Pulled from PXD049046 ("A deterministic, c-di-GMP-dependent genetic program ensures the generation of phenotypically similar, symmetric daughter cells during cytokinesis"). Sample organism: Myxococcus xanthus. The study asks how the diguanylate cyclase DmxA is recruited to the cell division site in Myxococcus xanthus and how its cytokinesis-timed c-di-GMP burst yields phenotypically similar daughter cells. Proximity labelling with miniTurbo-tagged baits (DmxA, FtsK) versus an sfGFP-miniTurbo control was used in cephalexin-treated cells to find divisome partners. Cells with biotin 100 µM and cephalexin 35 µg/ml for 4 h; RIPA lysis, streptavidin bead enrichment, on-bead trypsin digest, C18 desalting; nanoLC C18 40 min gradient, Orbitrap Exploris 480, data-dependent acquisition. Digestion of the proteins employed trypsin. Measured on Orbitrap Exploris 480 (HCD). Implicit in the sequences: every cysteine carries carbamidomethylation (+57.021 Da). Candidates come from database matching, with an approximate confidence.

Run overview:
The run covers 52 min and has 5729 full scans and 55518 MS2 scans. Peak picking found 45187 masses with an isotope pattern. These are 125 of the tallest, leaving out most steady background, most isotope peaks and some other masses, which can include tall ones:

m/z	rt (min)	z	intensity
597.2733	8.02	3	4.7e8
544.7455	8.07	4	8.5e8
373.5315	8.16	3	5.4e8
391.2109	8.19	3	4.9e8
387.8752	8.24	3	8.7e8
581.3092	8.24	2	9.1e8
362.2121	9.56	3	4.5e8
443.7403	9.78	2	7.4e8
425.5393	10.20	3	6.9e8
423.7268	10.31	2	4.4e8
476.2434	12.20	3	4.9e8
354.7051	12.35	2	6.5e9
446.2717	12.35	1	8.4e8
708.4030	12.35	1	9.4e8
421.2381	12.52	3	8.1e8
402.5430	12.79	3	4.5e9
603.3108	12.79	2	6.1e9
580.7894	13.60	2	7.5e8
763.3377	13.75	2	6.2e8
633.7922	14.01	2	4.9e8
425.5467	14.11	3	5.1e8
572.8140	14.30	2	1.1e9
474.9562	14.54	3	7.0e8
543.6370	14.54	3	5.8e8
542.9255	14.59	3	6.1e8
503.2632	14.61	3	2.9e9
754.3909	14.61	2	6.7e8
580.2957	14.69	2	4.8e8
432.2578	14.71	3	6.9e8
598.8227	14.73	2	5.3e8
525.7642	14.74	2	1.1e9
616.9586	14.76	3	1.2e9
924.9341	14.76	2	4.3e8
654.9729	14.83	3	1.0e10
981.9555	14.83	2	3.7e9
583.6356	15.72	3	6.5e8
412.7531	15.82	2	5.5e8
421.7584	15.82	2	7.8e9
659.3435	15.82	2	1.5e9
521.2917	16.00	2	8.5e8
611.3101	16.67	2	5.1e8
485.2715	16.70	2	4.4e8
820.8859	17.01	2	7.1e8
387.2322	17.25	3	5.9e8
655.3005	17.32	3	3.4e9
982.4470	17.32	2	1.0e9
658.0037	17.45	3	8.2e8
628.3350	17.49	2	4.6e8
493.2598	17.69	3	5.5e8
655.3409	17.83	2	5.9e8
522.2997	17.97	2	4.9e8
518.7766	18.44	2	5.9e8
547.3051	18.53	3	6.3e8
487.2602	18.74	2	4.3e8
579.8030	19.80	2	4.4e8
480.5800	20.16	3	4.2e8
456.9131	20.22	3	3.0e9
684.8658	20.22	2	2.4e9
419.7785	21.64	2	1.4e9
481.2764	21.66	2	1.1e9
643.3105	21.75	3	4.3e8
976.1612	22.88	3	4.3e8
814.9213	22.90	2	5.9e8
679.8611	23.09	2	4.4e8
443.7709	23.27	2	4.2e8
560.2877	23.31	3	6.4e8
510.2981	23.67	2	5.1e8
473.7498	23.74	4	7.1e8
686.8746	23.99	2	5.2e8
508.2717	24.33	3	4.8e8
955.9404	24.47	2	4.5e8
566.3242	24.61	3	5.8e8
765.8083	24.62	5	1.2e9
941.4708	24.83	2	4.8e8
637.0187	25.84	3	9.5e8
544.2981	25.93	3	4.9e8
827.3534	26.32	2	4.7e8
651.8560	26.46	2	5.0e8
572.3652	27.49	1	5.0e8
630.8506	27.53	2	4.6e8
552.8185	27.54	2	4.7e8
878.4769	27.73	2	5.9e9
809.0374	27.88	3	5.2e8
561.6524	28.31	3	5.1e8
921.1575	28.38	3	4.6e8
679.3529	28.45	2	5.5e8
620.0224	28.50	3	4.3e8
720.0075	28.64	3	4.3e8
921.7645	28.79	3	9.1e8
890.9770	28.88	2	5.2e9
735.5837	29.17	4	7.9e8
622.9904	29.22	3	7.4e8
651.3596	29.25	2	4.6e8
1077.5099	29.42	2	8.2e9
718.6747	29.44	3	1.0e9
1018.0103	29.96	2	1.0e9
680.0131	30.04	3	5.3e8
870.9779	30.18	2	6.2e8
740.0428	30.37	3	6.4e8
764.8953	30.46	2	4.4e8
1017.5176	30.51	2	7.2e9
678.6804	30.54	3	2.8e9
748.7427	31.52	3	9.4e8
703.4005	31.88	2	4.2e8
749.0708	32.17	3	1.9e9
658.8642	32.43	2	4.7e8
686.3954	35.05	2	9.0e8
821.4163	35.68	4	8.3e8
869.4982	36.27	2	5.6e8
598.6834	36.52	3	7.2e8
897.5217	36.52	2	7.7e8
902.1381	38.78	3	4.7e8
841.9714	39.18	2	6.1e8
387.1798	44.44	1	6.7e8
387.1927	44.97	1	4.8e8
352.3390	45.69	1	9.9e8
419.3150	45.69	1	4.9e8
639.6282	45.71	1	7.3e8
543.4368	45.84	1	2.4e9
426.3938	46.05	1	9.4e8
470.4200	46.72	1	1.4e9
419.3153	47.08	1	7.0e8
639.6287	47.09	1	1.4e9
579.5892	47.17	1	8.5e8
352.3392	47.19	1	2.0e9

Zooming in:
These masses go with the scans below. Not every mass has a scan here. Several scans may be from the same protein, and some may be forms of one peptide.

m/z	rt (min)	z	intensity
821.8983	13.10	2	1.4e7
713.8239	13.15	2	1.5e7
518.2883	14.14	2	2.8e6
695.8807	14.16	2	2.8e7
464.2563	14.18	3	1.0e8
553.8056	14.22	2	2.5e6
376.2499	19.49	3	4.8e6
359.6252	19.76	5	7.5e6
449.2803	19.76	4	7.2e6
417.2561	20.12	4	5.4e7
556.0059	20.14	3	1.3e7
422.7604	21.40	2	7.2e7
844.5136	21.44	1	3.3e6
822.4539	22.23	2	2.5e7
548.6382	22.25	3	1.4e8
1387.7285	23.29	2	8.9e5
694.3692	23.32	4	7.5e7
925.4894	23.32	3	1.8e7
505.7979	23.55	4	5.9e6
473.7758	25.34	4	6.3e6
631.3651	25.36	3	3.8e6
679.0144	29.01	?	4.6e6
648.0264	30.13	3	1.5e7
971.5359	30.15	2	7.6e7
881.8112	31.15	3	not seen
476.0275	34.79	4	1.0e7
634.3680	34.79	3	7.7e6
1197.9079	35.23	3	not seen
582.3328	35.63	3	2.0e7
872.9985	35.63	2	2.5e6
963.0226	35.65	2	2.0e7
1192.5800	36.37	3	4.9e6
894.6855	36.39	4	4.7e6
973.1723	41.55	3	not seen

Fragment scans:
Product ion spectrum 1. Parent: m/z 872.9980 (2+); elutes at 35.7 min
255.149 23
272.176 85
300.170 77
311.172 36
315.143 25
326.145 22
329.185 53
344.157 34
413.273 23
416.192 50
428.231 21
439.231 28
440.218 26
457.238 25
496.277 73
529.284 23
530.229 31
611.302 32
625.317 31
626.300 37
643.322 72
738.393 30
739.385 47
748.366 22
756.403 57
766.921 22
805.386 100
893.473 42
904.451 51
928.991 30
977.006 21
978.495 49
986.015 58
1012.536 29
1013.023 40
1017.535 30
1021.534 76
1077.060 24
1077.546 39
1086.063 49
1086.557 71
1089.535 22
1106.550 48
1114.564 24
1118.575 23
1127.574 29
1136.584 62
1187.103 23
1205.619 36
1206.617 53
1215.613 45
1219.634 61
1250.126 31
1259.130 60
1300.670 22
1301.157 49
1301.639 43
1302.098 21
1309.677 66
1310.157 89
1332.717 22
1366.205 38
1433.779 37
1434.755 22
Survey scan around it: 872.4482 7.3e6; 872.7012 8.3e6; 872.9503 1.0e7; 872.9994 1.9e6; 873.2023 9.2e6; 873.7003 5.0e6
Sequence: VLVTLLQTMQDLDKK (90%)
From: acetyl-CoA C-acetyltransferase (MXAN_3791, Q1D5V0)
Peaks accounted for: y10 at 1219.634; y8 at 978.495; y9 at 1106.550; y12 at 1433.779; y7++ at 439.231; b4 at 413.273; y11 at 1332.717; y13++ at 766.921; y9-NH3 at 1089.535

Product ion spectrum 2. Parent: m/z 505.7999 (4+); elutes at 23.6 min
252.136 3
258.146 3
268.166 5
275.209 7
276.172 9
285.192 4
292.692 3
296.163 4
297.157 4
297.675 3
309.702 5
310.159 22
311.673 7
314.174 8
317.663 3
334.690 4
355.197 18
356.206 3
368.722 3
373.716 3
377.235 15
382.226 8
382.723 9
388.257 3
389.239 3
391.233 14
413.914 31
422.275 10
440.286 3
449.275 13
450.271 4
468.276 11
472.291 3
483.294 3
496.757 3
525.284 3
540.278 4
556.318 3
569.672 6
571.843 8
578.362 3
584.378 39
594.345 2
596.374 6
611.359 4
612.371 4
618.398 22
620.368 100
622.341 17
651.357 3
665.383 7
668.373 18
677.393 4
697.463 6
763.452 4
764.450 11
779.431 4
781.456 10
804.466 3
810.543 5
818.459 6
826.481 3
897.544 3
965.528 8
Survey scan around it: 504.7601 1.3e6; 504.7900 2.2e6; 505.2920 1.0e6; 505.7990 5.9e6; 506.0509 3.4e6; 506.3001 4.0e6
Sequence: NAKPEKIPGLK(bio)PVFKK (85%)
From: acetyl-CoA C-acetyltransferase (MXAN_3791, Q1D5V0)
Peaks accounted for: y9++ at 620.368; y9+++ at 413.914; y5 at 618.398; KPE internal at 355.197; b6 at 668.373; PGLK(bio) internal at 622.341; b7++ at 391.233; y3 at 422.275; b7 at 781.456; FK internal at 276.172; b7-NH3++ at 382.723; b7-H2O++ at 382.226; y8++ at 571.843; y2 at 275.209; PGLK(bio)PV internal at 818.459; y13+++ at 569.672; y5++ at 309.702; IPG internal at 268.166; b5 at 540.278; b3-NH3 at 297.157; y14+++ at 612.371; b7-H2O at 763.452; b6++ at 334.690; EK internal at 258.146; KPEK internal at 483.294; PVFK internal at 472.291; GLK(bio) internal at 525.284

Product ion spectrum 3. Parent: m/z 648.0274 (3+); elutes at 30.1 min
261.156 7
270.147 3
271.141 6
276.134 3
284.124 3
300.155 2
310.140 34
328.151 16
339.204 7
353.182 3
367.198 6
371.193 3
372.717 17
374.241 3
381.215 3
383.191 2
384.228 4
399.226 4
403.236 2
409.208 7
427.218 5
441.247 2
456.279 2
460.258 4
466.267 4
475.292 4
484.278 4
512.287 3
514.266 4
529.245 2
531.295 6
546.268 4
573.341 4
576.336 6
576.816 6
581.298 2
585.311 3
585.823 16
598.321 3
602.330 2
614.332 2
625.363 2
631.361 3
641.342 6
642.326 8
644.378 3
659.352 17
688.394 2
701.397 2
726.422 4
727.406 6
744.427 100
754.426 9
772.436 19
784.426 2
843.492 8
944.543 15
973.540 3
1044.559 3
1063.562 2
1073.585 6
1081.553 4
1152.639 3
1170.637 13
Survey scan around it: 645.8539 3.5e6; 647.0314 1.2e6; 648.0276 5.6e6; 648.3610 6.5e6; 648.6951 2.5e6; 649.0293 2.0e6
Sequence: QAAIFAGLPETVPATTLNK (99%)
From: acetyl-CoA C-acetyltransferase (MXAN_3791, Q1D5V0)
Peaks accounted for: y7 at 744.427; PET-H2O internal at 310.140; b8 at 772.436; y7++ at 372.717; b7 at 659.352; PET internal at 328.151; y11++ at 585.823; y9 at 944.543; y11 at 1170.637; b8-H2O at 754.426; b7-NH3 at 642.326; y8 at 843.492; AGLP internal at 339.204; y2 at 261.156; y5 at 576.336; b3 at 271.141; y11-H2O++ at 576.816; y7-NH3 at 727.406; y10 at 1073.585; b7-H2O at 641.342; b4-NH3 at 367.198; b5 at 531.295; PETV internal at 427.218; y7-H2O at 726.422; b5-NH3 at 514.266; b4 at 384.228; y4 at 475.292; PATTL internal at 484.278; FAG internal at 276.134; PATT internal at 371.193; PATTLN internal at 598.321; y3 at 374.241; a7 at 631.361; y11-H2O at 1152.639; PAT internal at 270.147; b6 at 602.330; AAIF internal at 403.236

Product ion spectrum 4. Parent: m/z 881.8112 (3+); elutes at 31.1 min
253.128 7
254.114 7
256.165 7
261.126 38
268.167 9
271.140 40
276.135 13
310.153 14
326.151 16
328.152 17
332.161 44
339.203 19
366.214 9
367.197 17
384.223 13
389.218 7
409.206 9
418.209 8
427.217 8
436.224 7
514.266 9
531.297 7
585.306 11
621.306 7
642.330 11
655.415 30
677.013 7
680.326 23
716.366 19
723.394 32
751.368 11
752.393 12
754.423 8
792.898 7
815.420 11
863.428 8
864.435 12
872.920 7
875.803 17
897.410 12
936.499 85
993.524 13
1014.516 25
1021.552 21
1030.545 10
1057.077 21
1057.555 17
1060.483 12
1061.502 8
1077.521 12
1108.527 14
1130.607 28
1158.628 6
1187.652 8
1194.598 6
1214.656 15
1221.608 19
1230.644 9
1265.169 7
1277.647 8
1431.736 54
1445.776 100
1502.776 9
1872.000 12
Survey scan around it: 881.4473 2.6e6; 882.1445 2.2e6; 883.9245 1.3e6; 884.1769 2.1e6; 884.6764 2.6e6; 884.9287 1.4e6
Against scan 3, this peptide measures about 701.35 Da heavier. Recurring here: that scan's b3, b4 and b5. Moved by the same mass, divided by the ion's charge: scan 3's y7 to 1445.776 (y14 here), y7++ to 723.394 (y14++ here), y11 to 1872.000 (y18 here), y11++ to 936.499 (y18++ here).
Sequence: QAAIFAGLPETVPATTLNKVCGSGLK (90%)
From: acetyl-CoA C-acetyltransferase (MXAN_3791, Q1D5V0)
Peaks accounted for: y14 at 1445.776; y18++ at 936.499; b3 at 271.140; y14++ at 723.394; y22++ at 1130.607; y20++ at 1021.552; y21++ at 1057.077; AGLP internal at 339.203; p-H2O+++ at 875.803; b4-NH3 at 367.197; PET internal at 328.152; b4 at 384.223; FAG internal at 276.135; y18 at 1872.000; b7-NH3 at 642.330; b6-NH3 at 585.306; GLP internal at 268.167; b5-NH3 at 514.266; b4-H2O at 366.214; PETV internal at 427.217; b8-H2O at 754.423; y6 at 621.306; AAI internal at 256.165; b3-H2O at 253.128; b3-NH3 at 254.114; b5 at 531.297; IFAG internal at 389.218; y11-H2O at 1158.628

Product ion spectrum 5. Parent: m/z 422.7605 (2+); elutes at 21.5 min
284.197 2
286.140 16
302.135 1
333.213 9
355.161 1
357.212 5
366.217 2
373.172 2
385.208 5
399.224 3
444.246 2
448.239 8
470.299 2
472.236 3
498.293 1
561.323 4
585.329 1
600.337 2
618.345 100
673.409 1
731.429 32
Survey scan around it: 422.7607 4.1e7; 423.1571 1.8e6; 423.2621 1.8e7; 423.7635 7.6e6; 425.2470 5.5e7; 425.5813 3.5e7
Sequence: LLGLDVSK (99%)
From: acetyl-CoA C-acetyltransferase (MXAN_3791, Q1D5V0)
Peaks accounted for: y6 at 618.345; y7 at 731.429; GLD internal at 286.140; y3 at 333.213; y4 at 448.239; GLDV internal at 385.208; y7-H2O++ at 357.212; y5 at 561.323; LGLD internal at 399.224; y6-H2O at 600.337; b3 at 284.197; y7++ at 366.217; DVS internal at 302.135

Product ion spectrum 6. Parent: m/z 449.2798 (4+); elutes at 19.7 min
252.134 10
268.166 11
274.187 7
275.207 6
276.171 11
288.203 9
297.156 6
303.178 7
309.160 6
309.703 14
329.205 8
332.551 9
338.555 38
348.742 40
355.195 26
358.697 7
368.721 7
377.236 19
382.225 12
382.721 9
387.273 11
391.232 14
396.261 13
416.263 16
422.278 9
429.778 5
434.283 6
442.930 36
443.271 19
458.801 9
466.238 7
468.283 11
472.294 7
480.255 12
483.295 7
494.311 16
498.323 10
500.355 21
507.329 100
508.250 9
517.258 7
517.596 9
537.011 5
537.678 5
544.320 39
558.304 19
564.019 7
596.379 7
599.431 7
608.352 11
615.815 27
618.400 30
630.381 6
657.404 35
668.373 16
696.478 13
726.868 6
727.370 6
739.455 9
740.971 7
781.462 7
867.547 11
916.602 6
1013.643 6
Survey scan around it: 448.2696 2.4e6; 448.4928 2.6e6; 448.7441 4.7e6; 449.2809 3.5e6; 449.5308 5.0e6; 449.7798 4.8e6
Against scan 2, the neutral mass is about 226.08 Da lighter. Recurring here: that scan's b6, b7, b7++, y2, y3, y5 and y5++. Moved by the same mass, divided by the ion's charge: scan 2's y8++ to 458.801, y9++ to 507.329, y9+++ to 338.555, y13+++ to 494.311, y14+++ to 537.011.
Sequence: NAKPEKIPGLKPVFKK (99%)
From: acetyl-CoA C-acetyltransferase (MXAN_3791, Q1D5V0)
Peaks accounted for: y9++ at 507.329; y9+++ at 338.555; y5 at 618.400; KPE internal at 355.195; b6 at 668.373; y13+++ at 494.311; b7++ at 391.232; y5++ at 309.703; KIPG internal at 396.261; b7-H2O++ at 382.225; PEKI internal at 468.283; IPG internal at 268.166; b7-NH3++ at 382.721; y3 at 422.278; y8++ at 458.801; KPVF internal at 472.294; b7 at 781.462; y13++ at 740.971; KPEK internal at 483.295; b3-NH3 at 297.156; y2 at 275.207; y9 at 1013.643; y8 at 916.602; y14+++ at 537.011
Likely also present: FLEHTGIQIAGR, charge 3, m/z 447.91; its peaks: y3 at 303.178; y4 at 416.263; y5 at 544.320; y6 at 657.404

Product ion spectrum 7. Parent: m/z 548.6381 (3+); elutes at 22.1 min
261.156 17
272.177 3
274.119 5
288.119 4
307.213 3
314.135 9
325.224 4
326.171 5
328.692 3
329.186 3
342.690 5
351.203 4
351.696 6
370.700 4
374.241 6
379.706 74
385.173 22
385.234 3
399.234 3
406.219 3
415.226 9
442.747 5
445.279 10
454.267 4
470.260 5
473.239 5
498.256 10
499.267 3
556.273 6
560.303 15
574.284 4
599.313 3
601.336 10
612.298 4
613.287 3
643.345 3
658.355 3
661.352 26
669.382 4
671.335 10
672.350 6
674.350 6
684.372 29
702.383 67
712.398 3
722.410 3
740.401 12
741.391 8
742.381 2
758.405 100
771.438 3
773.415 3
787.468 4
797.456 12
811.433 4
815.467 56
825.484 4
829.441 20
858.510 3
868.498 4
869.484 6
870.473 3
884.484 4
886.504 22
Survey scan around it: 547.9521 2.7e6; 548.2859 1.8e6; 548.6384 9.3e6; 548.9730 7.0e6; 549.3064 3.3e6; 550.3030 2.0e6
Sequence: KPVEFTIAPTDAINK (99%)
From: acetyl-CoA C-acetyltransferase (MXAN_3791, Q1D5V0)
Peaks accounted for: y7 at 758.405; y7++ at 379.706; b6 at 702.383; b7 at 815.467; b6-H2O at 684.372; y6 at 661.352; b8 at 886.504; APTD internal at 385.173; y8 at 829.441; y2 at 261.156; y5 at 560.303; b7-H2O at 797.456; y7-H2O at 740.401; PTDAI internal at 498.256; b5 at 601.336; y4 at 445.279; y8++ at 415.226; PTD internal at 314.135; y3 at 374.241; b8-NH3 at 869.484; b6++ at 351.696; PVE internal at 326.171; b6-H2O++ at 342.690; PVEF internal at 473.239; b4 at 454.267; PTDAIN internal at 612.298; PVEFT internal at 574.284; b8-H2O at 868.498; b3 at 325.224; a7 at 787.468; y8-H2O at 811.433; y7-H2O++ at 370.700; TDA internal at 288.119; y6-H2O at 643.345; b3-H2O at 307.213; b7-H2O++ at 399.234; a8 at 858.510; y8-H2O++ at 406.219

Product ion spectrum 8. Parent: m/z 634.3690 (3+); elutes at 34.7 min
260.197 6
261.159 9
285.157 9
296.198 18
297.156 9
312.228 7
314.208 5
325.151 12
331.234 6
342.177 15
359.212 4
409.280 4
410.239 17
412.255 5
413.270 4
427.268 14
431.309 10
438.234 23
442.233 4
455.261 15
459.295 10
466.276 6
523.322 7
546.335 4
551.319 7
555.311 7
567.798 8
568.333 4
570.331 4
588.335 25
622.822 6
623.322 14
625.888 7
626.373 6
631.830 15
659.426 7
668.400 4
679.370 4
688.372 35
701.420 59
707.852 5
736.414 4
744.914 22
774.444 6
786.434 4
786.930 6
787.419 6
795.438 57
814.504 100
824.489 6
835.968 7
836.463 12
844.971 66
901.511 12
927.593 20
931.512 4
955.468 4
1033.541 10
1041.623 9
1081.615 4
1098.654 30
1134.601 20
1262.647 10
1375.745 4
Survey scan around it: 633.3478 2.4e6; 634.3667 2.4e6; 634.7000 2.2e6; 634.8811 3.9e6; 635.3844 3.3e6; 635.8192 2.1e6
Compared with scan 1, this peptide measures about 156.10 Da heavier. The peaks in common include scan 1's b4. Shifted by that mass, divided by the ion's charge: that scan's y8 to 1134.601 (y9 here), y9 to 1262.647 (y10 here), y10 to 1375.745 (y11 here), y13++ to 844.971 (y14++ here).
Sequence: VLVTLLQTMQDLDKKR (99%)
From: acetyl-CoA C-acetyltransferase (MXAN_3791, Q1D5V0)
Peaks accounted for: y14++ at 844.971; y13++ at 795.438; y11++ at 688.372; y12++ at 744.914; y9 at 1134.601; LVT-H2O internal at 296.198; y10++ at 631.830; y10-NH3++ at 623.322; y14-NH3++ at 836.463; y15++ at 901.511; y3 at 431.309; y8 at 1033.541; y10 at 1262.647; y9++ at 567.798; y14-H2O++ at 835.968; y5 at 659.426; b3 at 312.228; y13-NH3++ at 786.930; y10-H2O++ at 622.822; y6 at 774.444; LVT internal at 314.208; y13-H2O++ at 786.434; b4 at 413.270; y4 at 546.335; y11 at 1375.745; y11-H2O++ at 679.370
Likely also present: GLGNILLEQALK, charge 2, m/z 634.88; its peaks: y2 at 260.197; y3 at 331.234; b4 at 342.177; b5 at 455.261; y4 at 459.295; y5 at 588.335; y6 at 701.420; y7 at 814.504; y8 at 927.593; y9 at 1041.623; y10 at 1098.654

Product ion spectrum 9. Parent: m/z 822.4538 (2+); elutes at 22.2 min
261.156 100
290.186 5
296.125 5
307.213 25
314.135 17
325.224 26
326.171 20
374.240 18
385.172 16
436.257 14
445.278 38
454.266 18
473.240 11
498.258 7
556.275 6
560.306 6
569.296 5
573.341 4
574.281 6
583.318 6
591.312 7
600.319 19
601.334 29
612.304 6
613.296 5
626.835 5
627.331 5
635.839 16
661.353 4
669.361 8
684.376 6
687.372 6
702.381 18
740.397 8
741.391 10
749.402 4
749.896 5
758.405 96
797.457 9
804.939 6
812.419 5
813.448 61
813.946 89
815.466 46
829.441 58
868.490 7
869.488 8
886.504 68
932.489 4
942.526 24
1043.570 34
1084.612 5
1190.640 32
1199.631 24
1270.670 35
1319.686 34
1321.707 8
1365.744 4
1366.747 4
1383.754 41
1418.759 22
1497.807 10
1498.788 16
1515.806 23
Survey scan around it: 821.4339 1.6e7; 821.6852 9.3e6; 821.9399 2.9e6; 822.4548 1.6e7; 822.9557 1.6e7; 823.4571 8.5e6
Same neutral mass as scan 7, at another charge and at about the same time. Recurring here: scan 7's b8, y2, y3, y4, y5, y6, y7 and y8.
Sequence: KPVEFTIAPTDAINK (99%)
From: acetyl-CoA C-acetyltransferase (MXAN_3791, Q1D5V0)
Peaks accounted for: y2 at 261.156; y7 at 758.405; p-NH3++ at 813.946; b8 at 886.504; p-H2O++ at 813.448; y8 at 829.441; b7 at 815.466; b13 at 1383.754; y4 at 445.278; b12 at 1270.670; y10 at 1043.570; y12 at 1319.686; y11 at 1190.640; b5 at 601.334; b3 at 325.224; b3-H2O at 307.213; y9 at 942.526; b11 at 1199.631; y14 at 1515.806; y13 at 1418.759; PVE internal at 326.171; b11++ at 600.319; y3 at 374.240; b6 at 702.381; b4 at 454.266; PTD internal at 314.135; APTD internal at 385.172; b12++ at 635.839; y14-NH3 at 1498.788; b4-H2O at 436.257; PVEF internal at 473.240; b14 at 1497.807; b7-H2O at 797.457; b8-H2O M+1 at 869.488; y7-H2O at 740.397; b8-H2O at 868.490; b11-H2O++ at 591.312; PTDAI internal at 498.258; PVEFTI internal at 687.372; b6-H2O at 684.376; y5 at 560.306; PTDAIN internal at 612.304; y8-NH3 at 812.419; b10 at 1084.612; b12-NH3++ at 627.331; PTD-H2O internal at 296.125; y14-NH3++ at 749.896; b12-H2O++ at 626.835; b14++ at 749.402; b13-H2O M+1 at 1366.747; a5 at 573.341; y6 at 661.353; b13-H2O at 1365.744

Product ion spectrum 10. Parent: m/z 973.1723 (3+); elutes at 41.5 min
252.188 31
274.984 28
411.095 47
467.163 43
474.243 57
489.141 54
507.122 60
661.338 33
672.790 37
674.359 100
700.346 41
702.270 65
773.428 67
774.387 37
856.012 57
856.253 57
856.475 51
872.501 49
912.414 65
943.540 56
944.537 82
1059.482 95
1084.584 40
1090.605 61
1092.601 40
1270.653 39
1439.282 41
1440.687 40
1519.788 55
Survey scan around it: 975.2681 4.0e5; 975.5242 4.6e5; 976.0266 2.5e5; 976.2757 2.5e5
Sequence: KQGISAGDVDLWEINEAFAVVSIANNR at M+1 (85%)
From: acetyl-CoA C-acetyltransferase (MXAN_3791, Q1D5V0)
Peaks accounted for: y6 at 674.359; y9 M+1 at 944.537; y7 at 773.428; y10 at 1090.605; y4 at 474.243; y9 at 943.540; y8 at 872.501; b13++ at 700.346; b11 at 1084.584; b12 at 1270.653

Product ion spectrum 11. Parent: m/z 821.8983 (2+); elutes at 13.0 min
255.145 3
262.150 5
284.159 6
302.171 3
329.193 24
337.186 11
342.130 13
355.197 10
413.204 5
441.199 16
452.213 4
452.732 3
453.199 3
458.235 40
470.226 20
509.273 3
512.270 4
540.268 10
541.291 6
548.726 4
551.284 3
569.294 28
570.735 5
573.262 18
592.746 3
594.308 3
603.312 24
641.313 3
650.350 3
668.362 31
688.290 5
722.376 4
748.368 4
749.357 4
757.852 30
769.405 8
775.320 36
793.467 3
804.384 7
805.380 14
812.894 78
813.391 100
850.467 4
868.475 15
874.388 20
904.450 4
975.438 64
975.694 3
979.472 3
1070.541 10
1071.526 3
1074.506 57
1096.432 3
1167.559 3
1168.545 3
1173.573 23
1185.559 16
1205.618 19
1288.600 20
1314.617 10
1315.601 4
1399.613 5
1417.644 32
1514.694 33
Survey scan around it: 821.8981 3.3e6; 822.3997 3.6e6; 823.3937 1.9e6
Sequence: KPEDVVTVSDDEGPR (99%)
From: acetyl-CoA C-acetyltransferase (MXAN_3791, Q1D5V0)
Peaks accounted for: p-NH3++ at 813.391; p-H2O++ at 812.894; y9 at 975.438; y10 at 1074.506; y4 at 458.235; y7 at 775.320; y14 at 1514.694; y13 at 1417.644; b6 at 668.362; y14++ at 757.852; b5 at 569.294; y3 at 329.193; y11 at 1173.573; b4 at 470.226; y12 at 1288.600; y8 at 874.388; y5 at 573.262; PEDV internal at 441.199; b11 at 1185.559; b8 at 868.475; PED internal at 342.130; b3-H2O at 337.186; PEDVV internal at 540.268; b12 at 1314.617; b3 at 355.197; b10 at 1070.541; b7 at 769.405; y6 at 688.290; b4-H2O at 452.213; b8-H2O at 850.467; b5-H2O at 551.284; b11-H2O at 1167.559; b6-H2O at 650.350; PEDVVT internal at 641.313; b4-NH3 at 453.199; b11-NH3 at 1168.545; y2-NH3 at 255.145

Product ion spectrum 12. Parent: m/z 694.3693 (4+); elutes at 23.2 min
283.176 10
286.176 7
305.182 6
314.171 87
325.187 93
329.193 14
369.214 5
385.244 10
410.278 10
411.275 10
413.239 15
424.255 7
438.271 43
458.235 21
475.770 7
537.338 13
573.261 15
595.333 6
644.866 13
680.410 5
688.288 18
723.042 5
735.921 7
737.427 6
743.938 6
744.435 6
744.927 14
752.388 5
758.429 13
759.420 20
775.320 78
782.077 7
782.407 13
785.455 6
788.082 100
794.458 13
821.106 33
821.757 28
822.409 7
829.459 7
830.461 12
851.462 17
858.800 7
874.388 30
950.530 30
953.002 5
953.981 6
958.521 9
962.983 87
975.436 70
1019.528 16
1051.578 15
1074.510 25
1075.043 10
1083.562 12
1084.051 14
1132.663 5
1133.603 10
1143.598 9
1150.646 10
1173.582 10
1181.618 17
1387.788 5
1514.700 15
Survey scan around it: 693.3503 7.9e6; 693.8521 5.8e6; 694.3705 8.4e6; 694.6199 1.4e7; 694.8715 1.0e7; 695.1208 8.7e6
Compared with scan 11, this peptide measures about 1131.67 Da heavier. Shared peaks include scan 11's y5, y6, y7, y8, y9, y10, y11 and y14.
Sequence: AEIVPVQIPGKKPEDVVTVSDDEGPR (99%)
From: acetyl-CoA C-acetyltransferase (MXAN_3791, Q1D5V0)
Peaks accounted for: y22+++ at 788.082; PVQ internal at 325.187; b3 at 314.171; y18++ at 962.983; y7 at 775.320; y9 at 975.436; PVQI internal at 438.271; y23+++ at 821.106; y8 at 874.388; y10 at 1074.510; y4 at 458.235; y6 at 688.288; y22++ at 1181.618; y19++ at 1019.528; b4 at 413.239; y5 at 573.261; y14 at 1514.700; y3 at 329.193; y20++ at 1083.562; y20-NH3++ at 1075.043; y11 at 1173.582; a4 at 385.244; PGK internal at 283.176; PGKK internal at 411.275; VPVQ internal at 424.255; a3 at 286.176; y24+++ at 858.800; y18-H2O++ at 953.981; b14++ M+1 at 744.435; b14++ at 743.938; b7 at 737.427; b11 at 1132.663

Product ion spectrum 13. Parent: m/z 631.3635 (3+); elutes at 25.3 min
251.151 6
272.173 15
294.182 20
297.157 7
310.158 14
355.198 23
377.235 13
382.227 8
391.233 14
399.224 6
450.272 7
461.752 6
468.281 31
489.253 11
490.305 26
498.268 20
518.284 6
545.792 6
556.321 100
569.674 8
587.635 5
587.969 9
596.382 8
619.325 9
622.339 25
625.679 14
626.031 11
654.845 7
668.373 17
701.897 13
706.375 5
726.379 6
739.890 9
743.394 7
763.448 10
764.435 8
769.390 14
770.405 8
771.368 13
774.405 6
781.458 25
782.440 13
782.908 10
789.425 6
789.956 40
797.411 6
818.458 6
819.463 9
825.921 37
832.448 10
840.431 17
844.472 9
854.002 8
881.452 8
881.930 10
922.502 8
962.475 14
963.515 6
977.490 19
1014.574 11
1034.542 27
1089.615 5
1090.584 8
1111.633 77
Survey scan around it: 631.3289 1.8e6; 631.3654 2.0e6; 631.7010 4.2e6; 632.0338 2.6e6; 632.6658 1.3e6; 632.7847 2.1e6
Compared with scan 2, the neutral mass is about 128.10 Da lighter. Recurring here: that scan's b6, b7 and b7++. Moved by the same mass, divided by the ion's charge: scan 2's y5 to 490.305 (y4 here), y9++ to 556.321 (y8++ here), y14+++ to 569.674 (y13+++ here).
Sequence: NAKPEKIPGLK(bio)PVFK (90%)
From: acetyl-CoA C-acetyltransferase (MXAN_3791, Q1D5V0)
Peaks accounted for: y8++ at 556.321; y8 at 1111.633; y12++ at 789.956; PEKI internal at 468.281; y4 at 490.305; PGLK(bio) internal at 622.339; b7 at 781.458; KPE internal at 355.198; y2 at 294.182; b6 at 668.373; b7++ at 391.233; b11++ at 701.897; y7 at 1014.574; b7-H2O at 763.448; y5 at 844.472; b7-NH3 at 764.435; b7-H2O++ at 382.227; y13++ at 854.002; y13+++ at 569.674; b3-NH3 at 297.157; PGLK(bio)PV internal at 818.458

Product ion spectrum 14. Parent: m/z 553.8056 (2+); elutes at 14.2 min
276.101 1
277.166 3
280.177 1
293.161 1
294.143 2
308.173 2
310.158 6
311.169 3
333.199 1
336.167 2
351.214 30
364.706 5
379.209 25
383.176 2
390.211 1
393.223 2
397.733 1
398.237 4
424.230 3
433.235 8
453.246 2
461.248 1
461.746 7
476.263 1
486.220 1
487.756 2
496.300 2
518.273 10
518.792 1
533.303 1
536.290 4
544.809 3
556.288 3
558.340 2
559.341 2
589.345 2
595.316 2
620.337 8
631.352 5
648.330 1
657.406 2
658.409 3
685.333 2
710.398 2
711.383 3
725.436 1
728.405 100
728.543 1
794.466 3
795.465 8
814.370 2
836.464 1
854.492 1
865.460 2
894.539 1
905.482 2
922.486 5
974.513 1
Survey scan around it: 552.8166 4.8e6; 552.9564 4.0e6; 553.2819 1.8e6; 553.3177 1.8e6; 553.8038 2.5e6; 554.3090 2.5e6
Sequence: ALGHPIGASGAR (99%)
From: acetyl-CoA C-acetyltransferase (MXAN_3791, Q1D5V0)
Peaks accounted for: y8 at 728.405; a4 at 351.214; b4 at 379.209; y6 at 518.273; y9++ at 433.235; y10++ at 461.746; y7 at 631.352; y10 at 922.486; y8++ at 364.706; y9-H2O++ at 424.230; y8-NH3 at 711.383; y8-H2O at 710.398; y9 at 865.460; LGH internal at 308.173; b6 at 589.345; y4 at 390.211; b5 at 476.263; y5 at 461.248

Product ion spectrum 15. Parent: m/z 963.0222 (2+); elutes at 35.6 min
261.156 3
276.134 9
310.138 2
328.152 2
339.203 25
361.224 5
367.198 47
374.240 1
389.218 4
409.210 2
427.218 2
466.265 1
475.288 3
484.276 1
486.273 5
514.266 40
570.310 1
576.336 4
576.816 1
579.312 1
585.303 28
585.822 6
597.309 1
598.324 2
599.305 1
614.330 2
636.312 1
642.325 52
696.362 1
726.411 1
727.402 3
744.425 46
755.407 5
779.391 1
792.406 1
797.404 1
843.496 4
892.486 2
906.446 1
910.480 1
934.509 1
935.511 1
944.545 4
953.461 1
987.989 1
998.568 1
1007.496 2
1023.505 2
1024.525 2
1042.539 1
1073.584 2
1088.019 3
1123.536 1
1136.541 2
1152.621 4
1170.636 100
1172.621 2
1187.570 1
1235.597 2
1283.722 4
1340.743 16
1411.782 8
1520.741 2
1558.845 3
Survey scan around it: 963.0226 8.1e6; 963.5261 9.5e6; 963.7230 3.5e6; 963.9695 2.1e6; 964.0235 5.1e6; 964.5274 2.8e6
Compared with scan 3, the neutral mass is about 17.03 Da lighter. Recurring here: scan 3's y4, y5, y7, y8, y9, y10, y11 and y11++. Moved by the same mass: that scan's b4 to 367.198, b5 to 514.266, b6 to 585.303, b7 to 642.325, b8 to 755.407.
Sequence: (pyro)-QAAIFAGLPETVPATTLNK (99%)
From: acetyl-CoA C-acetyltransferase (MXAN_3791, Q1D5V0)
Peaks accounted for: y11 at 1170.636; b7 at 642.325; b4 at 367.198; y7 at 744.425; b5 at 514.266; b6 at 585.303; a4 at 339.203; y13 at 1340.743; FAG internal at 276.134; y14 at 1411.782; y11++ at 585.822; a5 at 486.273; b8 at 755.407; y9 at 944.545; y12 at 1283.722; y11-H2O at 1152.621; y8 at 843.496; y5 at 576.336; IFAG internal at 389.218; y4 at 475.288; y7-NH3 at 727.402; y15 at 1558.845; y2 at 261.156; PETV internal at 427.218; PET-H2O internal at 310.138; a7 at 614.330; PATTLN internal at 598.324; y10 at 1073.584; PET internal at 328.152; y7-H2O at 726.411; y3 at 374.240; PATTL internal at 484.276; y11-H2O++ at 576.816

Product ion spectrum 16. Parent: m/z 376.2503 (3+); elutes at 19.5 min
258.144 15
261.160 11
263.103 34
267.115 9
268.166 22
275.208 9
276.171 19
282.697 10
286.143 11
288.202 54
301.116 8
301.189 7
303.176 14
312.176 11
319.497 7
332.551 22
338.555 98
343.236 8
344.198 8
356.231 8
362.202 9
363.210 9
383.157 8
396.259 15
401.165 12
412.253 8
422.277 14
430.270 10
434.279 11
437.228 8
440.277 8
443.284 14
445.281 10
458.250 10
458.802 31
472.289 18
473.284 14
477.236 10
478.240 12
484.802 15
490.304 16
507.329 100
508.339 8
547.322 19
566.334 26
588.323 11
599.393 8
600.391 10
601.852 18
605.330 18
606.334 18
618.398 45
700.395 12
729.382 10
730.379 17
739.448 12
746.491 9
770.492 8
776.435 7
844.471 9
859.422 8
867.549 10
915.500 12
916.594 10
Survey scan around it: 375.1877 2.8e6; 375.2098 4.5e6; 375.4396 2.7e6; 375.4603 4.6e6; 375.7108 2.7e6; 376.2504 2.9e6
Relative to scan 6, the neutral mass is about 667.36 Da lighter. Recurring here: that scan's y2, y3, y5, y8, y8++, y9++ and y9+++.
Sequence: IPGLKPVFKK (99%)
From: acetyl-CoA C-acetyltransferase (MXAN_3791, Q1D5V0)
Peaks accounted for: y9++ at 507.329; y9+++ at 338.555; y5 at 618.398; y8++ at 458.802; b3 at 268.166; KPVF internal at 472.289; PGLK internal at 396.259; y3 at 422.277; y8 at 916.594; y6 at 746.491; y2 at 275.208; PVF internal at 344.198; y5-NH3++ at 301.189

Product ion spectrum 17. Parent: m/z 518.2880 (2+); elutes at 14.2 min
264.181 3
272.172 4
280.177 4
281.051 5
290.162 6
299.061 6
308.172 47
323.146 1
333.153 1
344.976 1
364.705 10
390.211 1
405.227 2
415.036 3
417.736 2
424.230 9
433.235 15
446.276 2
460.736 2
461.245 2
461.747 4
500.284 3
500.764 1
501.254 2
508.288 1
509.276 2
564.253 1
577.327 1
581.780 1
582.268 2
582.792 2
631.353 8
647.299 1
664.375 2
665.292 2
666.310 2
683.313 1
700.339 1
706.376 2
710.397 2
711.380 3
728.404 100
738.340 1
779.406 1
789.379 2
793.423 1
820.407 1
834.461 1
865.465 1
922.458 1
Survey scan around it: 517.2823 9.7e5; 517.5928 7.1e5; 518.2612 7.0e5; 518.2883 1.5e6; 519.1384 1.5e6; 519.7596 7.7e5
Against scan 14, this peptide measures about 71.04 Da lighter. Recurring here: that scan's y4, y5, y7, y8, y8++, y9, y9++ and y10++. Shifted by that mass: that scan's b4 to 308.172 (b3 here), b5 to 405.227 (b4 here).
Sequence: LGHPIGASGAR (99%)
From: acetyl-CoA C-acetyltransferase (MXAN_3791, Q1D5V0)
Peaks accounted for: y8 at 728.404; b3 at 308.172; y9++ at 433.235; y8++ at 364.705; y9-H2O++ at 424.230; y7 at 631.353; b3-H2O at 290.162; y10++ at 461.747; a3 at 280.177; y8-NH3 at 711.380; y5 at 461.245; y8-H2O at 710.397; b4 at 405.227; y4 at 390.211; y9 at 865.465

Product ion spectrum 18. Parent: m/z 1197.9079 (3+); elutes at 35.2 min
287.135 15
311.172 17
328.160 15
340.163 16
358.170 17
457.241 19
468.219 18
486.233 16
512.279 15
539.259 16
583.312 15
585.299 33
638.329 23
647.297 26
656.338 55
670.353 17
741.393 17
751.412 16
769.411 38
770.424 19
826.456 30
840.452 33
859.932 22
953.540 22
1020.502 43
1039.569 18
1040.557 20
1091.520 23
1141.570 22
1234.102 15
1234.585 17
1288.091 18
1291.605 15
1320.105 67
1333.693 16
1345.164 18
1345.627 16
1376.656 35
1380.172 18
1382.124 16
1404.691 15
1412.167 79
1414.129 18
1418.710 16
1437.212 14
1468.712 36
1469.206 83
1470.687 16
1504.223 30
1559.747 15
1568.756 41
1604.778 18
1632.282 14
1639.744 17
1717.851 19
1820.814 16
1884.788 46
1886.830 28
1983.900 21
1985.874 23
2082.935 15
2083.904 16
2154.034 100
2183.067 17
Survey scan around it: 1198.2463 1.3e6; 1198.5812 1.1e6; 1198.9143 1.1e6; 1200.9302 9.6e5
Sequence: AVSAGAQAIALGDADVVVVGGMESMSNAPYISHTM(ox)R (90%)
From: acetyl-CoA C-acetyltransferase (MXAN_3791, Q1D5V0)
Peaks accounted for: y28++ M+1 at 1469.206; y27++ at 1412.167; y25++ at 1320.105; b8 at 656.338; y17 at 1884.788; y8 at 1020.502; b9 at 769.411; y28++ at 1468.712; y26++ at 1376.656; b10 at 840.452; b7 at 585.299; y29++ at 1504.223; y5 at 647.297; y9 at 1091.520; b8-H2O at 638.329; y10-CH4SO at 1141.570; b11 at 953.540; y18 at 1983.900; b6 at 457.241; y27-CH4SO++ at 1380.172; y14 at 1639.744; b4-H2O at 311.172; y17-CH4SO at 1820.814; b9-H2O at 751.412; AGAQ internal at 328.160; SAGA internal at 287.135; y30-NH3++ at 1559.747; y19 at 2082.935; y24++ at 1291.605; y32++ at 1632.282

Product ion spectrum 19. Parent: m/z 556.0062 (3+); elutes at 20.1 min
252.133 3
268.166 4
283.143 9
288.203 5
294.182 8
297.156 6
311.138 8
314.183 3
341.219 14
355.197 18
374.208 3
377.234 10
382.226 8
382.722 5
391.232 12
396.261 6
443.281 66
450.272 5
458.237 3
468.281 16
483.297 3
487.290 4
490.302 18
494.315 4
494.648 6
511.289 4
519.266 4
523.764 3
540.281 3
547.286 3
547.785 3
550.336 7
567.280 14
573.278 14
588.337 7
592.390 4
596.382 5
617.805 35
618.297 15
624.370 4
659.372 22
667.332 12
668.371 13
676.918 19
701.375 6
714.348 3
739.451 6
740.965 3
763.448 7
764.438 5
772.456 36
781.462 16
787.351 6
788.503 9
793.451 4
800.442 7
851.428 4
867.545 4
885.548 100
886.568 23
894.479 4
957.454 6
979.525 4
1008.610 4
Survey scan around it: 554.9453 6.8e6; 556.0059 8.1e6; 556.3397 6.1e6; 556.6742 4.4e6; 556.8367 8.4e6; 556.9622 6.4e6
Compared with scan 6, this peptide measures about 128.09 Da lighter. Recurring here: that scan's b6, b7 and b7++. Moved by the same mass, divided by the ion's charge: that scan's y3 to 294.182 (y2 here), y5 to 490.302 (y4 here), y8 to 788.503 (y7 here), y9 to 885.548 (y8 here), y9++ to 443.281 (y8++ here).
Sequence: NAKPEKIPGLKPVFK (99%)
From: acetyl-CoA C-acetyltransferase (MXAN_3791, Q1D5V0)
Peaks accounted for: y8 at 885.548; y8++ at 443.281; y12++ at 676.918; y4 at 490.302; KPE internal at 355.197; PEKI internal at 468.281; b7 at 781.462; b6 at 668.371; b7++ at 391.232; y7 at 788.503; b7-H2O++ at 382.226; y2 at 294.182; p-NH3+++ at 550.336; b7-H2O at 763.448; y13+++ M+1 at 494.648; KIPG internal at 396.261; b3-NH3 at 297.156; b7-NH3++ at 382.722; b7-NH3 at 764.438; y13+++ at 494.315; IPG internal at 268.166; y13++ at 740.965; b3 at 314.183; b5 at 540.281

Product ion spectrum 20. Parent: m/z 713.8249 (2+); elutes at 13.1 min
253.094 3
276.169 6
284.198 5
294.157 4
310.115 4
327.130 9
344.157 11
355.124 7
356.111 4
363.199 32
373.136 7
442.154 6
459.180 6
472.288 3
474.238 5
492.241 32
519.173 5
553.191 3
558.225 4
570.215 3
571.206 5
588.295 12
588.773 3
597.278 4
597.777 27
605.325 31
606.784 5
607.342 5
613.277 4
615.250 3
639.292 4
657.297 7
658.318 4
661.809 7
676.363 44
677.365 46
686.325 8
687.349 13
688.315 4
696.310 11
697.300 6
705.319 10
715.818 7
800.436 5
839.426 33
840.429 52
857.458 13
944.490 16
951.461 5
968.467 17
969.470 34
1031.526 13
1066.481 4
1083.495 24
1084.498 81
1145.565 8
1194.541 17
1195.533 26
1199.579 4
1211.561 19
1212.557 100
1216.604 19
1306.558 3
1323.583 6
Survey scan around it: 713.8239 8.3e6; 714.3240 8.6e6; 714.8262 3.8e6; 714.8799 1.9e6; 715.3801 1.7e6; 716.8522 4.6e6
Sequence: SQQDEYALESTR (99%)
From: acetyl-CoA C-acetyltransferase (MXAN_3791, Q1D5V0)
Peaks accounted for: y6 at 676.363; y7 at 839.426; y4 at 492.241; y3 at 363.199; y5 at 605.325; y9 at 1083.495; y10 at 1211.561; y8 at 968.467; y5-NH3 at 588.295; b3 at 344.157; p-NH3++ at 705.319; b3-NH3 at 327.130; QDE internal at 373.136; QDE-H2O internal at 355.124; b4-NH3 at 442.154; y2 at 276.169; b4 at 459.180; b5-NH3 at 571.206; y10-H2O++ at 597.278; b5-H2O at 570.215

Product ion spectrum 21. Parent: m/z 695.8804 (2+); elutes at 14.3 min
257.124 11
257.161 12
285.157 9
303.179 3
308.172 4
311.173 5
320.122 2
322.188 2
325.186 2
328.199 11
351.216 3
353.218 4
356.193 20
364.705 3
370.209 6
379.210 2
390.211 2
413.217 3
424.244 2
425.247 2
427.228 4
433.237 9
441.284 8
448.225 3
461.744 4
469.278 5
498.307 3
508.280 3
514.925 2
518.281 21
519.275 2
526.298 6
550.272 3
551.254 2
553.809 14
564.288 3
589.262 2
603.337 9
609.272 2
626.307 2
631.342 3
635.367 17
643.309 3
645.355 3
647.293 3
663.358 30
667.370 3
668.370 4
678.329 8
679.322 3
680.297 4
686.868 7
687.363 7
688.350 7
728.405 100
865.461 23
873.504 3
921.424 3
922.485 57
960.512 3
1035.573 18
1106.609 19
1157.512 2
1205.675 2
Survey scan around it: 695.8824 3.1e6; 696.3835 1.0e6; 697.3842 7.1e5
Relative to scan 14, this peptide measures about 284.15 Da heavier. Shared peaks include scan 14's y4, y7, y8, y8++, y9, y9++, y10 and y10++. Shifted by that mass: scan 14's b4 to 663.358 (b8 here), b6 to 873.504 (b10 here).
Sequence: GGAVALGHPIGASGAR (99%)
From: acetyl-CoA C-acetyltransferase (MXAN_3791, Q1D5V0)
Peaks accounted for: y8 at 728.405; y10 at 922.485; b8 at 663.358; y9 at 865.461; y11++ at 518.281; b5 at 356.193; y12 at 1106.609; y11 at 1035.573; y12++ at 553.809; a4 at 257.161; a5 at 328.199; y9++ at 433.237; y13++ at 603.337; b4 at 285.157; a6 at 441.284; p-NH3++ at 687.363; p-H2O++ at 686.868; b7 at 526.298; b6 at 469.278; LGH internal at 308.172; y10++ at 461.744; b10 at 873.504; y7 at 631.342; a7 at 498.307; y3 at 303.179; b8-H2O at 645.355; b7-H2O at 508.280; y15++ at 667.370; y8++ at 364.705; y13 at 1205.675; ALGH internal at 379.210; y4 at 390.211

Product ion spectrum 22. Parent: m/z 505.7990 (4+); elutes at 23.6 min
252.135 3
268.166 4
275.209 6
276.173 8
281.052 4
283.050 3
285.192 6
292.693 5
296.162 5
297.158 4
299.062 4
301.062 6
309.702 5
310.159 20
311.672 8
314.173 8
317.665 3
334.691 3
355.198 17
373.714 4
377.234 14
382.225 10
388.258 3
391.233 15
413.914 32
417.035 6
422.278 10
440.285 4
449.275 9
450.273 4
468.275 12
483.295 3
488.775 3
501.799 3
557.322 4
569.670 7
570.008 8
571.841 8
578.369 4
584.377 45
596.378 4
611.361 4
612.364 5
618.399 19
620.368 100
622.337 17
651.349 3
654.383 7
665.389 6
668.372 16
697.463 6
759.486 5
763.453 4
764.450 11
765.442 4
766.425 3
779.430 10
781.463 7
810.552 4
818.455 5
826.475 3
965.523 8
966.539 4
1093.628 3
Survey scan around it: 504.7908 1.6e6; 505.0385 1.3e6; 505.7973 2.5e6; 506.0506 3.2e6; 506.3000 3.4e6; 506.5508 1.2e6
The same precursor as scan 2 and at about the same time. The peaks in common include scan 2's y3, y5, y5++, y8++, y9++, y9+++, y13+++ and y14+++.
Sequence: NAKPEKIPGLK(bio)PVFKK (85%)
From: acetyl-CoA C-acetyltransferase (MXAN_3791, Q1D5V0)
Peaks accounted for: y9++ at 620.368; y9+++ at 413.914; y5 at 618.399; KPE internal at 355.198; PGLK(bio) internal at 622.337; b6 at 668.372; b7++ at 391.233; b9++ at 468.275; b7-H2O++ at 382.225; y3 at 422.278; y13+++ M+1 at 570.008; y8++ at 571.841; FK internal at 276.173; b7 at 781.463; y13+++ at 569.670; y2 at 275.209; y5++ at 309.702; y14+++ at 612.364; b7-H2O at 763.453; IPG internal at 268.166; b3-NH3 at 297.158; b6++ at 334.691; KPEK internal at 483.295; b6-NH3 at 651.349

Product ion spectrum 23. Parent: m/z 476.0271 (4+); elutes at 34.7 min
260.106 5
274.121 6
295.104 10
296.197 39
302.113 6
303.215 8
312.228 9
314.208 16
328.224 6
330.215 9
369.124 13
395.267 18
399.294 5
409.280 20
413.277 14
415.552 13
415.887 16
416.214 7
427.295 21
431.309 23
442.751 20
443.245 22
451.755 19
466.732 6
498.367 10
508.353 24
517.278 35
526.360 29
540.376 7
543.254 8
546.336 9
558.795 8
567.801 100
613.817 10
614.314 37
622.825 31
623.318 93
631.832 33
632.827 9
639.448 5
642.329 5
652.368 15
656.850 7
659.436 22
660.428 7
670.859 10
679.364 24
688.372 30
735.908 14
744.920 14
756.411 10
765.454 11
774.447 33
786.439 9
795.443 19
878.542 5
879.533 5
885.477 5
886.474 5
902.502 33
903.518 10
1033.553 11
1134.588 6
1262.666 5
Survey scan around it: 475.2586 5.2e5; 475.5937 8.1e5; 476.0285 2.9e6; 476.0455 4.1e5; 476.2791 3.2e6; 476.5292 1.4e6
Same neutral mass as scan 8, in a different charge state and at about the same time. The peaks in common include that scan's y8, y9, y9++, y10, y10++, y11++, y12++ and y13++.
Sequence: VLVTLLQTMQDLDKKR (99%)
From: acetyl-CoA C-acetyltransferase (MXAN_3791, Q1D5V0)
Peaks accounted for: y9++ at 567.801; y10-NH3++ at 623.318; LVT-H2O internal at 296.197; y8++ at 517.278; y10++ at 631.832; y6 at 774.447; y7 at 902.502; y10-H2O++ at 622.825; y11++ at 688.372; b5 at 526.360; y11-H2O++ at 679.364; b5-H2O at 508.353; y3 at 431.309; y7-NH3++ at 443.245; LVTL internal at 427.295; y7-H2O++ at 442.751; y13++ at 795.443; y7++ at 451.755; b4-H2O at 395.267; LVT internal at 314.208; b4 at 413.277; y12++ at 744.920; y12-H2O++ at 735.908; y8 at 1033.553; a5 at 498.367; y4 at 546.336; y13-H2O++ at 786.439; y5++ at 330.215; b3 at 312.228; y2 at 303.215; y9-H2O++ at 558.795; TLL internal at 328.224; y9 at 1134.588; y10 at 1262.666; b6 at 639.448; MQ internal at 260.106; y7-NH3 M+1 at 886.474; y7-NH3 at 885.477

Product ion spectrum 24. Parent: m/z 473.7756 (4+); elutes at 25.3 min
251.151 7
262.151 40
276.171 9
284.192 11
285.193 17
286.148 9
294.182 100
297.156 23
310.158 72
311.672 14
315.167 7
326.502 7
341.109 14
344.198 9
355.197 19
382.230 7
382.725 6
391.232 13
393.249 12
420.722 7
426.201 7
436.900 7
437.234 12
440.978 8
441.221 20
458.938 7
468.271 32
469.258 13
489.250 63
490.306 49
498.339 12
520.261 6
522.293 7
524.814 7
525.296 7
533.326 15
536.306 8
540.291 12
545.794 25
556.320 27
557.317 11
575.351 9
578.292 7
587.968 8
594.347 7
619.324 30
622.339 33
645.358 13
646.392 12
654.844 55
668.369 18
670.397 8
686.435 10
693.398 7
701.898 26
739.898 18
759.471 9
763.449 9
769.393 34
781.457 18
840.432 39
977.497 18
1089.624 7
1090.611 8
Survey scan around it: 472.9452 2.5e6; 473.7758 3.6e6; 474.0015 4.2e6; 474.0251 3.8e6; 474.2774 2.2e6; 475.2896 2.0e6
The same neutral mass as scan 13, at another charge and at about the same time. Recurring here: that scan's b6, b7, b7++, b11++, y2, y4 and y8++.
Sequence: NAKPEKIPGLK(bio)PVFK (90%)
From: acetyl-CoA C-acetyltransferase (MXAN_3791, Q1D5V0)
Peaks accounted for: y2 at 294.182; y4 at 490.306; PGLK(bio) internal at 622.339; b9++ at 468.271; y8++ at 556.320; b11++ at 701.898; b3-NH3 at 297.156; KPE internal at 355.197; b7 at 781.457; b6 at 668.369; b7++ at 391.232; y3 at 393.249; b7-H2O at 763.449; y2-H2O at 276.171; PVF internal at 344.198; b7-H2O++ at 382.230; b10++ at 524.814

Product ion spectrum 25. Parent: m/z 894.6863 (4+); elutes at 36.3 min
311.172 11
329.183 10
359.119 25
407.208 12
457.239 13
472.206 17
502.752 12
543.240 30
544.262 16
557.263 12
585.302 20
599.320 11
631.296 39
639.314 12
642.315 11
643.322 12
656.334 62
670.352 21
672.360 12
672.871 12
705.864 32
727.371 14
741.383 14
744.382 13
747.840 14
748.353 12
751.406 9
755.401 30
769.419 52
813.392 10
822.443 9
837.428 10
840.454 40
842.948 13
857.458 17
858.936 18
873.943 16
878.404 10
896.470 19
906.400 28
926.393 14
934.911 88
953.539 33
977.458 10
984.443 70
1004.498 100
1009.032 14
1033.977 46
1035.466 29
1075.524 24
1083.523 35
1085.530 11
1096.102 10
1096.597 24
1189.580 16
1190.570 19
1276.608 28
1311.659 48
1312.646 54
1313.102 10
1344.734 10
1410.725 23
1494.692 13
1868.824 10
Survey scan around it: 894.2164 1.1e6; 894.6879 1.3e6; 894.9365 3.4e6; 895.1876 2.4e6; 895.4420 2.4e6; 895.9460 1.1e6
Compared with scan 18, this peptide measures about 15.99 Da lighter. Shared peaks include that scan's b6, b7, b8, b9, b10 and b11. Shifted by that mass: that scan's y5 to 631.296, y8 to 1004.498, y9 to 1075.524, y17 to 1868.824.
Sequence: AVSAGAQAIALGDADVVVVGGMESMSNAPYISHTMR (99%)
From: acetyl-CoA C-acetyltransferase (MXAN_3791, Q1D5V0)
Peaks accounted for: y8 at 1004.498; y17++ at 934.911; y18++ at 984.443; b8 at 656.334; b9 at 769.419; b15 at 1311.659; y19++ at 1033.977; b10 at 840.454; y5 at 631.296; y20++ at 1083.523; b11 at 953.539; y11 at 1276.608; y16++ at 906.400; GDAD internal at 359.119; y9 at 1075.524; b16 at 1410.725; b7 at 585.302; y22++ at 1190.570; y4 at 544.262; y10 at 1189.580; y17-NH3++ at 926.393; y13++ at 747.840; y6 at 744.382; y13 at 1494.692; b6 at 457.239; y8++ at 502.752; b8-NH3 at 639.314; y3 at 407.208; b4-H2O at 311.172; y17 at 1868.824; b4 at 329.183; b9-H2O at 751.406; b10-H2O at 822.443

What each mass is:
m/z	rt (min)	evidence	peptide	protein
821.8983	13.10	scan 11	KPEDVVTVSDDEGPR	acetyl-CoA C-acetyltransferase (Q1D5V0)
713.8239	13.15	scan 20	SQQDEYALESTR	acetyl-CoA C-acetyltransferase (Q1D5V0)
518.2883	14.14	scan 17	LGHPIGASGAR	acetyl-CoA C-acetyltransferase (Q1D5V0)
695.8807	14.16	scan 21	GGAVALGHPIGASGAR	acetyl-CoA C-acetyltransferase (Q1D5V0)
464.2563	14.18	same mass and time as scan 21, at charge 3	GGAVALGHPIGASGAR	acetyl-CoA C-acetyltransferase (Q1D5V0)
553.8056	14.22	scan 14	ALGHPIGASGAR	acetyl-CoA C-acetyltransferase (Q1D5V0)
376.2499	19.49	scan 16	IPGLKPVFKK	acetyl-CoA C-acetyltransferase (Q1D5V0)
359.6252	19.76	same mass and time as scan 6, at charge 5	NAKPEKIPGLKPVFKK	acetyl-CoA C-acetyltransferase (Q1D5V0)
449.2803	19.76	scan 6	NAKPEKIPGLKPVFKK	acetyl-CoA C-acetyltransferase (Q1D5V0)
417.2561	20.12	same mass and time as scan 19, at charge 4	NAKPEKIPGLKPVFK	acetyl-CoA C-acetyltransferase (Q1D5V0)
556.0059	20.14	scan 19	NAKPEKIPGLKPVFK	acetyl-CoA C-acetyltransferase (Q1D5V0)
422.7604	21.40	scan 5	LLGLDVSK	acetyl-CoA C-acetyltransferase (Q1D5V0)
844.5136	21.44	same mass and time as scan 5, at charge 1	LLGLDVSK	acetyl-CoA C-acetyltransferase (Q1D5V0)
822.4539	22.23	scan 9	KPVEFTIAPTDAINK	acetyl-CoA C-acetyltransferase (Q1D5V0)
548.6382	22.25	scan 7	KPVEFTIAPTDAINK	acetyl-CoA C-acetyltransferase (Q1D5V0)
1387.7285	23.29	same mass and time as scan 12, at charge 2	AEIVPVQIPGKKPEDVVTVSDDEGPR	acetyl-CoA C-acetyltransferase (Q1D5V0)
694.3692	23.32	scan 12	AEIVPVQIPGKKPEDVVTVSDDEGPR	acetyl-CoA C-acetyltransferase (Q1D5V0)
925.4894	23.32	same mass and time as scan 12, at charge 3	AEIVPVQIPGKKPEDVVTVSDDEGPR	acetyl-CoA C-acetyltransferase (Q1D5V0)
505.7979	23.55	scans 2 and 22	NAKPEKIPGLK(bio)PVFKK	acetyl-CoA C-acetyltransferase (Q1D5V0)
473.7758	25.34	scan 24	NAKPEKIPGLK(bio)PVFK	acetyl-CoA C-acetyltransferase (Q1D5V0)
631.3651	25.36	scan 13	NAKPEKIPGLK(bio)PVFK	acetyl-CoA C-acetyltransferase (Q1D5V0)
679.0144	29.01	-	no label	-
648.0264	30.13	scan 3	QAAIFAGLPETVPATTLNK	acetyl-CoA C-acetyltransferase (Q1D5V0)
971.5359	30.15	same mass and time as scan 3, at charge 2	QAAIFAGLPETVPATTLNK	acetyl-CoA C-acetyltransferase (Q1D5V0)
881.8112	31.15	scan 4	QAAIFAGLPETVPATTLNKVCGSGLK	acetyl-CoA C-acetyltransferase (Q1D5V0)
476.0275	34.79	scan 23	VLVTLLQTMQDLDKKR	acetyl-CoA C-acetyltransferase (Q1D5V0)
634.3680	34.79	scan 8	VLVTLLQTMQDLDKKR	acetyl-CoA C-acetyltransferase (Q1D5V0)
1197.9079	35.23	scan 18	AVSAGAQAIALGDADVVVVGGMESMSNAPYISHTM(ox)R	acetyl-CoA C-acetyltransferase (Q1D5V0)
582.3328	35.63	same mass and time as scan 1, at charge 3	VLVTLLQTMQDLDKK	acetyl-CoA C-acetyltransferase (Q1D5V0)
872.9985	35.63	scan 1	VLVTLLQTMQDLDKK	acetyl-CoA C-acetyltransferase (Q1D5V0)
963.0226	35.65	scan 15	(pyro)-QAAIFAGLPETVPATTLNK	acetyl-CoA C-acetyltransferase (Q1D5V0)
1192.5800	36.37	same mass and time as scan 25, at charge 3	AVSAGAQAIALGDADVVVVGGMESMSNAPYISHTMR	acetyl-CoA C-acetyltransferase (Q1D5V0)
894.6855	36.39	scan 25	AVSAGAQAIALGDADVVVVGGMESMSNAPYISHTMR	acetyl-CoA C-acetyltransferase (Q1D5V0)
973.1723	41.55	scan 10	KQGISAGDVDLWEINEAFAVVSIANNR at M+1	acetyl-CoA C-acetyltransferase (Q1D5V0)

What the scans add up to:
- Scans 1, 2, 3, 4, 5, 6, 7, 8, 9, 10, 11, 12, 13, 14, 15, 16, 17, 18, 19, 20, 21, 22, 23, 24 and 25: 17 peptides of acetyl-CoA C-acetyltransferase (MXAN_3791, Q1D5V0). These scans cover residues 69-130, 174-185, 198-239, 286-300, 304-338 and 343-374 of its 393 residues.